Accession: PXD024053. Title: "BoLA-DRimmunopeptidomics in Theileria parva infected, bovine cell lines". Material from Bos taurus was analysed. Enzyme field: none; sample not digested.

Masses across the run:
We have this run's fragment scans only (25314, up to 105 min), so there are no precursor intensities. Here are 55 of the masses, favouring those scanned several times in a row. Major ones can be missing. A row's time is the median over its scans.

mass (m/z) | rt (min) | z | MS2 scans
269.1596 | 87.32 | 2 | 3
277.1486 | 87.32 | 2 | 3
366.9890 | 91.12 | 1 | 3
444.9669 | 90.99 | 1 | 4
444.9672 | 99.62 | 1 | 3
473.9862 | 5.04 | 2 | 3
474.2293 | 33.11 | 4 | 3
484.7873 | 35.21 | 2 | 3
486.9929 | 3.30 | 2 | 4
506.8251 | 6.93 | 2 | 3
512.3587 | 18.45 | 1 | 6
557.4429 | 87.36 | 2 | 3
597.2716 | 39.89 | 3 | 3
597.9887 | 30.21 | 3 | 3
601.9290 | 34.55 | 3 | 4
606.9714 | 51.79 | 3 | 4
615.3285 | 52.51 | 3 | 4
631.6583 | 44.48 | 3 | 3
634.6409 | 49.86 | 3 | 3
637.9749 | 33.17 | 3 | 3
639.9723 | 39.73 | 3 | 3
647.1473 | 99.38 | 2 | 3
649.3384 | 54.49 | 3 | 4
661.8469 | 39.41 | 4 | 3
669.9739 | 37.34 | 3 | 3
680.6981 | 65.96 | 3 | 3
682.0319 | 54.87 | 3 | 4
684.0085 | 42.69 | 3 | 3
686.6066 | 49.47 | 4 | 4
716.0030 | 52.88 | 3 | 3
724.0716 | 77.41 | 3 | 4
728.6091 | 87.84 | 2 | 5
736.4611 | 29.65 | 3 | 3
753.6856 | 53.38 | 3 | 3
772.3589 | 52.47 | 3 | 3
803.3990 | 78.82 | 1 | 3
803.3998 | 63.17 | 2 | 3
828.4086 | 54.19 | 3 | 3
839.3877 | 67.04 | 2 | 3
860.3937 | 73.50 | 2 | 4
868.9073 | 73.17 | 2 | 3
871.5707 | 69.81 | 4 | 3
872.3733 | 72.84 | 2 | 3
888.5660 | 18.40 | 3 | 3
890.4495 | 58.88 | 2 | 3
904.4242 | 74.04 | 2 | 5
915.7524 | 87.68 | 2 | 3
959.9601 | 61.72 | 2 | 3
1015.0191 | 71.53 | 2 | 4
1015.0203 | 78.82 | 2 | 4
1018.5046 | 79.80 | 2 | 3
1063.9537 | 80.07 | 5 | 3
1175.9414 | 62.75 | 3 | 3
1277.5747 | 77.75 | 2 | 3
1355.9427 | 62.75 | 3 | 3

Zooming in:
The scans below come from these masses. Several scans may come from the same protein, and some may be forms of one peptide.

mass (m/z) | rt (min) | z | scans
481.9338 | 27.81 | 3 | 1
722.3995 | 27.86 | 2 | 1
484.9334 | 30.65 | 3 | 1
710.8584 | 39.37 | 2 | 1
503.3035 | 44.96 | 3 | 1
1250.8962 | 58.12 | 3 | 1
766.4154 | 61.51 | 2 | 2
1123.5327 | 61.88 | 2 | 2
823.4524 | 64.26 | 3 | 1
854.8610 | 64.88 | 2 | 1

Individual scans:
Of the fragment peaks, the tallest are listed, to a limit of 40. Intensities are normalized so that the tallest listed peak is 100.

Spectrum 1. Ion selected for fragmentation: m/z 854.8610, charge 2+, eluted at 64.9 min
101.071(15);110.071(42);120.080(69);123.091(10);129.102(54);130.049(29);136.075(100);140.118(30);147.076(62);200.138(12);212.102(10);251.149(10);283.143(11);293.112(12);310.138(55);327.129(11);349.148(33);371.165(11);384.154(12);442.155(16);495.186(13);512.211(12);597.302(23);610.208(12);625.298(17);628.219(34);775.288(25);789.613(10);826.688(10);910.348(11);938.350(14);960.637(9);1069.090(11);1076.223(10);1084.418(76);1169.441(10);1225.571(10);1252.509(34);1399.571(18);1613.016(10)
Interpretation: QGYYLPNDDGEFYQ
Assignment confidence: 0.90
Peaks accounted for:
| m/z | ion |
|---|---|
| 101.07 | a1 |
| 120.08 | immonium F |
| 130.05 | y1-NH3 |
| 136.08 | immonium Y |
| 147.08 | y1 |
| 212.10 | internal-PN |
| 293.11 | y2-NH3 |
| 310.14 | y2 |
| 327.13 | internal-PND |
| 349.15 | b3 |
| 384.15 | internal-GYY |
| 442.16 | internal-PNDD |
| 495.19 | b4-NH3 |
| 512.21 | b4 |
| 597.30 | a5 |
| 625.30 | b5 |
| 628.22 | internal-PNDDGE |
| 1084.42 | y9 |
| 1252.51 | b11 |
| 1399.57 | b12 |

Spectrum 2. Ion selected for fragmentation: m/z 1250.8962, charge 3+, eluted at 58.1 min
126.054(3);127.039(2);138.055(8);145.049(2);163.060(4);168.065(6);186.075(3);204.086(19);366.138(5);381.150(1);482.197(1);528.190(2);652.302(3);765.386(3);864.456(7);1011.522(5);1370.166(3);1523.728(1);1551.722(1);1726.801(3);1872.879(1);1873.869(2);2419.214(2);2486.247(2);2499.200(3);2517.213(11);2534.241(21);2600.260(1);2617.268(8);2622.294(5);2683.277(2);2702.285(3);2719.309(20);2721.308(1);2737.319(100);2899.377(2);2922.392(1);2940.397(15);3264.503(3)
Interpretation: not identified

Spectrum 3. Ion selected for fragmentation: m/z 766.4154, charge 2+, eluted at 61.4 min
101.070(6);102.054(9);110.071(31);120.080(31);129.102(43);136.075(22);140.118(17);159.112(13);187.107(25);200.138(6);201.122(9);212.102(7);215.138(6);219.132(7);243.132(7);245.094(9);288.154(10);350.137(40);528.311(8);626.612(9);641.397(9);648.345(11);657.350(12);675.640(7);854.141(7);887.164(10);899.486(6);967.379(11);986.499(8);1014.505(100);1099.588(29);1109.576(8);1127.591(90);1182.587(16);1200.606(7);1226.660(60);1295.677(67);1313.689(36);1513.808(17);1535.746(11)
Interpretation: SKALQLEEDIVSVT
Assignment confidence: 0.98
Peaks accounted for:
| m/z | ion |
|---|---|
| 101.07 | immonium Q |
| 102.05 | y1-H2O |
| 159.11 | internal-VS-CO |
| 187.11 | internal-VS |
| 200.14 | internal-KA |
| 201.12 | y2-H2O |
| 215.14 | internal-LE-CO |
| 219.13 | y2 |
| 243.13 | internal-LE |
| 288.15 | y3-H2O |
| 528.31 | b5 |
| 641.40 | b6 |
| 648.35 | b12-H2O++ |
| 657.35 | b12++ |
| 899.49 | b8 |
| 986.50 | y9-H2O |
| 1014.51 | b9 |
| 1109.58 | b10-H2O |
| 1127.59 | b10 |
| 1226.66 | b11 |
| 1295.68 | b12-H2O |
| 1313.69 | b12 |

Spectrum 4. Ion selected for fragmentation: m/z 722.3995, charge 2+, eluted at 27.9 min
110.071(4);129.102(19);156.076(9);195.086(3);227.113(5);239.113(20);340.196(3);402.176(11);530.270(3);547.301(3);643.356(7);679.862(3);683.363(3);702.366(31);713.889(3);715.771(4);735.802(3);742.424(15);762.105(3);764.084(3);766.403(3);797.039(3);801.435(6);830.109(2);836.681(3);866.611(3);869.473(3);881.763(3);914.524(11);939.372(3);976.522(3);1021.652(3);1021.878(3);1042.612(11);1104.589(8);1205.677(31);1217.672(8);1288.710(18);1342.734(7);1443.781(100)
Interpretation: THYKLVPHQLAH
Assignment confidence: 0.99
Peaks accounted for:
| m/z | ion |
|---|---|
| 110.07 | immonium H |
| 156.08 | y1 |
| 227.11 | y2 |
| 239.11 | b2 |
| 340.20 | y3 |
| 402.18 | b3 |
| 530.27 | b4 |
| 643.36 | b5 |
| 702.37 | y6 |
| 742.42 | b6 |
| 801.44 | y7 |
| 914.52 | y8 |
| 1042.61 | y9 |
| 1104.59 | b9 |
| 1205.68 | y10 |
| 1217.67 | b10 |
| 1288.71 | b11 |
| 1342.73 | y11 |
| 1443.78 | precursor |

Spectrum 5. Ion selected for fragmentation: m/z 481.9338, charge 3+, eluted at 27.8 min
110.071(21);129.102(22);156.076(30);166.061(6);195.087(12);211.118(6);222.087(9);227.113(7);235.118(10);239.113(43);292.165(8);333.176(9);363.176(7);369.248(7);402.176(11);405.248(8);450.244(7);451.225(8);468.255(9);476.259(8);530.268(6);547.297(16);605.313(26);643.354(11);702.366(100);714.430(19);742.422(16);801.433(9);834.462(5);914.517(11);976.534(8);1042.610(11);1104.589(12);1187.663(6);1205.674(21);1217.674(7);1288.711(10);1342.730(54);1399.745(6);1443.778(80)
The same neutral mass as scan 4, at another charge and at about the same time. Recurring here: that scan's y1, y2, y6, y7, y8, y9, y10 and y11.
Interpretation: THYKLVPHQLAH
Assignment confidence: 0.99
Peaks accounted for:
| m/z | ion |
|---|---|
| 110.07 | immonium H |
| 156.08 | y1 |
| 211.12 | a2 |
| 227.11 | y2 |
| 235.12 | internal-PH |
| 239.11 | b2 |
| 292.17 | internal-YK |
| 363.18 | internal-PHQ |
| 402.18 | b3 |
| 405.25 | internal-YKL |
| 450.24 | y4-H2O |
| 451.23 | y4-NH3 |
| 468.26 | y4 |
| 476.26 | precursor-NH3+++ |
| 530.27 | b4 |
| 547.30 | internal-PHQLA |
| 605.31 | y5 |
| 643.35 | b5 |
| 702.37 | y6 |
| 714.43 | a6 |
| 742.42 | b6 |
| 801.43 | y7 |
| 914.52 | y8 |
| 976.53 | b8 |
| 1042.61 | y9 |
| 1104.59 | b9 |
| 1205.67 | y10 |
| 1217.67 | b10 |
| 1288.71 | b11 |
| 1342.73 | y11 |
| 1443.78 | precursor |

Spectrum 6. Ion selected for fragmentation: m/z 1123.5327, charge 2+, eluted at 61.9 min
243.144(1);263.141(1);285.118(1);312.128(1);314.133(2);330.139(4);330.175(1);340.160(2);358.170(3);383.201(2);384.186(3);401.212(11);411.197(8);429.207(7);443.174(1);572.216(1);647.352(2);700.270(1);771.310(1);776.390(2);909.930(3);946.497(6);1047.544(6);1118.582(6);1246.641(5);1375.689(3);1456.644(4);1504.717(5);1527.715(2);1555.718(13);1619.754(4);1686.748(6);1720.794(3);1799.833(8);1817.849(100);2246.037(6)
Interpretation: ASGGGVPTDEEQATGLEREVML
Assignment confidence: 0.99
Peaks accounted for:
| m/z | ion |
|---|---|
| 263.14 | y2 |
| 312.13 | b5-H2O |
| 314.13 | internal-PTD |
| 330.14 | b5 |
| 358.17 | internal-QATG |
| 401.21 | a6 |
| 411.20 | b6-H2O |
| 429.21 | b6 |
| 443.17 | internal-PTDE |
| 572.22 | internal-PTDEE |
| 647.35 | y5 |
| 700.27 | internal-PTDEEQ |
| 776.39 | y6 |
| 946.50 | y8 |
| 1047.54 | y9 |
| 1118.58 | y10 |
| 1246.64 | y11 |
| 1375.69 | y12 |
| 1504.72 | y13 |
| 1619.75 | y14 |
| 1720.79 | y15 |
| 1799.83 | y16-H2O |
| 1817.85 | y16 |
| 2246.04 | precursor |

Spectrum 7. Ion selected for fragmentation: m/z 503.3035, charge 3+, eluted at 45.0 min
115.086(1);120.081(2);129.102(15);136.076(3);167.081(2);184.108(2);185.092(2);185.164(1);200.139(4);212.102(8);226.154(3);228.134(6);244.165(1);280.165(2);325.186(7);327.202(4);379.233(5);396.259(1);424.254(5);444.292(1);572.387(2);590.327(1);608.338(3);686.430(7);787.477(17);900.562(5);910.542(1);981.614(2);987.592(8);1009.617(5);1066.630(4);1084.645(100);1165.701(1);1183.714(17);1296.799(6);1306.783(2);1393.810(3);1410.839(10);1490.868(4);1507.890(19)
Interpretation: PNLVPSITNKRIVG
Assignment confidence: 0.99
Peaks accounted for:
| m/z | ion |
|---|---|
| 167.08 | internal-PS-H2O |
| 184.11 | a2 |
| 185.09 | internal-PS |
| 200.14 | internal-NL-CO |
| 212.10 | b2 |
| 228.13 | internal-NL |
| 325.19 | b3 |
| 327.20 | internal-NLV |
| 396.26 | a4 |
| 424.25 | b4 |
| 444.29 | y4 |
| 572.39 | y5 |
| 590.33 | b6-H2O |
| 608.34 | b6 |
| 686.43 | y6 |
| 787.48 | y7 |
| 900.56 | y8 |
| 987.59 | y9 |
| 1066.63 | y10-H2O |
| 1084.65 | y10 |
| 1165.70 | y11-H2O |
| 1183.71 | y11 |
| 1296.80 | y12 |
| 1393.81 | y13-NH3 |
| 1410.84 | y13 |
| 1507.89 | precursor |

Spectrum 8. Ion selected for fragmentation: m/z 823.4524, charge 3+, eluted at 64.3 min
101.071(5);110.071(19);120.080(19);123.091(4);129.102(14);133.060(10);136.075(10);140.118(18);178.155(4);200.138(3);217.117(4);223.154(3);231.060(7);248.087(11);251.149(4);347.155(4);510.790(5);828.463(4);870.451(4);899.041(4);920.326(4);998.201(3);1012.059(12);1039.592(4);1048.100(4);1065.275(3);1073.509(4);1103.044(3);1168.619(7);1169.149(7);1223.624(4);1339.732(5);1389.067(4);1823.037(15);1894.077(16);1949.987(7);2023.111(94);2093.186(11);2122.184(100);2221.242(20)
Interpretation: WKEQVKIAENIKLELAEVVDN
Assignment confidence: 0.90
Peaks accounted for:
| m/z | ion |
|---|---|
| 101.07 | immonium Q |
| 133.06 | y1 |
| 231.06 | y2-NH3 |
| 248.09 | y2 |
| 347.16 | y3 |
| 1012.06 | b17++ |
| 1339.73 | b11 |
| 1823.04 | b15 |
| 1894.08 | b16 |
| 2023.11 | b17 |
| 2122.18 | b18 |
| 2221.24 | b19 |

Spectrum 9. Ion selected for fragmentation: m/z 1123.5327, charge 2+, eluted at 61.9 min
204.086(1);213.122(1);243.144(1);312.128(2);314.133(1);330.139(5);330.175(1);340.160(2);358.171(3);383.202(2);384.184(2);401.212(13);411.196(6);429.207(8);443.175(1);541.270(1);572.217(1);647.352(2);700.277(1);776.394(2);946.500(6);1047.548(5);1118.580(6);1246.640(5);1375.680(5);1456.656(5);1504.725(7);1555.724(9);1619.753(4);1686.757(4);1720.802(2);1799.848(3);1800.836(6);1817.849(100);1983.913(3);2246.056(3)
Same precursor as scan 6 and at about the same time. Recurring here: scan 6's y9, y10, y11, y12, y13, y14, y15 and y16.
Interpretation: ASGGGVPTDEEQATGLEREVML
Assignment confidence: 0.99
Peaks accounted for:
| m/z | ion |
|---|---|
| 312.13 | b5-H2O |
| 314.13 | internal-PTD |
| 330.14 | b5 |
| 358.17 | internal-QATG |
| 401.21 | a6 |
| 411.20 | b6-H2O |
| 429.21 | b6 |
| 443.18 | internal-PTDE |
| 572.22 | internal-PTDEE |
| 647.35 | y5 |
| 700.28 | internal-PTDEEQ |
| 776.39 | y6 |
| 946.50 | y8 |
| 1047.55 | y9 |
| 1118.58 | y10 |
| 1246.64 | y11 |
| 1375.68 | y12 |
| 1504.73 | y13 |
| 1619.75 | y14 |
| 1720.80 | y15 |
| 1799.85 | y16-H2O |
| 1800.84 | y16-NH3 |
| 1817.85 | y16 |
| 1983.91 | b20 |
| 2246.06 | precursor |

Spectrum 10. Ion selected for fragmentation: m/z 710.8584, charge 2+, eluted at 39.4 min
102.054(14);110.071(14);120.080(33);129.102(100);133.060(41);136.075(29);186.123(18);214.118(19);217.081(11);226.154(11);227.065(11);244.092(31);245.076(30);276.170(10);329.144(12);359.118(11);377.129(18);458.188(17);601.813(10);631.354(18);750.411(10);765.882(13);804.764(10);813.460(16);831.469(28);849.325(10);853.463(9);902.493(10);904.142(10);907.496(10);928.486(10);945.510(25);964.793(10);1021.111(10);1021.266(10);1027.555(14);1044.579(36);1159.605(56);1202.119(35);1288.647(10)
Interpretation: FKNLQTVNVDEN
Assignment confidence: 0.98
Peaks accounted for:
| m/z | ion |
|---|---|
| 102.05 | immonium E |
| 120.08 | immonium F |
| 133.06 | y1 |
| 186.12 | internal-VN-CO |
| 214.12 | internal-VN |
| 244.09 | y2-H2O |
| 245.08 | y2-NH3 |
| 276.17 | b2 |
| 329.14 | internal-NVD |
| 359.12 | y3-H2O |
| 377.13 | y3 |
| 458.19 | y4-H2O |
| 631.35 | b5 |
| 813.46 | b7-H2O |
| 831.47 | b7 |
| 928.49 | b8-NH3 |
| 945.51 | b8 |
| 1027.56 | b9-NH3 |
| 1044.58 | b9 |
| 1159.61 | b10 |
| 1288.65 | b11 |

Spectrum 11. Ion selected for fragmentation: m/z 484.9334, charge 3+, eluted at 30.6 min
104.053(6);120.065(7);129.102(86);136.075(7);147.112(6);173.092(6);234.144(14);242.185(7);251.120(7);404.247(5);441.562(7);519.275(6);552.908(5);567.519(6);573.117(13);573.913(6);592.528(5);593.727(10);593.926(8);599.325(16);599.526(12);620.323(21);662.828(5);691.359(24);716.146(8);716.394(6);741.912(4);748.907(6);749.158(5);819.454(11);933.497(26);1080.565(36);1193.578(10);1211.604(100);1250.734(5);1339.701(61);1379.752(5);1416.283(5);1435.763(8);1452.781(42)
Interpretation: LKMFNKATDAVSK
Assignment confidence: 0.99
Peaks accounted for:
| m/z | ion |
|---|---|
| 104.05 | immonium M |
| 129.10 | y1-H2O |
| 147.11 | y1 |
| 173.09 | internal-AT |
| 234.14 | y2 |
| 242.19 | b2 |
| 404.25 | y4 |
| 519.28 | y5 |
| 620.32 | y6 |
| 691.36 | y7 |
| 819.45 | y8 |
| 933.50 | y9 |
| 1080.57 | y10 |
| 1211.60 | y11 |
| 1339.70 | y12 |
| 1452.78 | precursor |

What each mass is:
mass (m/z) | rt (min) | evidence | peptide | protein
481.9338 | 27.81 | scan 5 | THYKLVPHQLAH | COX5B
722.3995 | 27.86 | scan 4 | THYKLVPHQLAH | COX5B
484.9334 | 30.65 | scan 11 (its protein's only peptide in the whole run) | LKMFNKATDAVSK | SNX1 (rests on one peptide)
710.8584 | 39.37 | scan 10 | FKNLQTVNVDEN | RPL31
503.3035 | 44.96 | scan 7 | PNLVPSITNKRIVG | COX5B
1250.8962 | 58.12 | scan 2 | unknown | -
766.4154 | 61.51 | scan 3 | SKALQLEEDIVSVT | TAX1BP1
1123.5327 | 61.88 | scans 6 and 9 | ASGGGVPTDEEQATGLEREVML | COX5B
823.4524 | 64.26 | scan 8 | WKEQVKIAENIKLELAEVVDN | TAX1BP1
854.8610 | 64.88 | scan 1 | QGYYLPNDDGEFYQ | TAX1BP1

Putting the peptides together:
- Scans 1, 3 and 8: 3 peptides of Tax1-binding protein 1 homolog (TAX1BP1, Q2KJE0). These scans cover residues 88-101, 229-242 and 566-586 of its 817 residues.
- Scans 4, 5, 6, 7 and 9: 3 peptides of Cytochrome c oxidase subunit 5B, mitochondrial (COX5B, P00428). These scans cover residues 32-53, 77-90 and 118-129 of its 129 residues.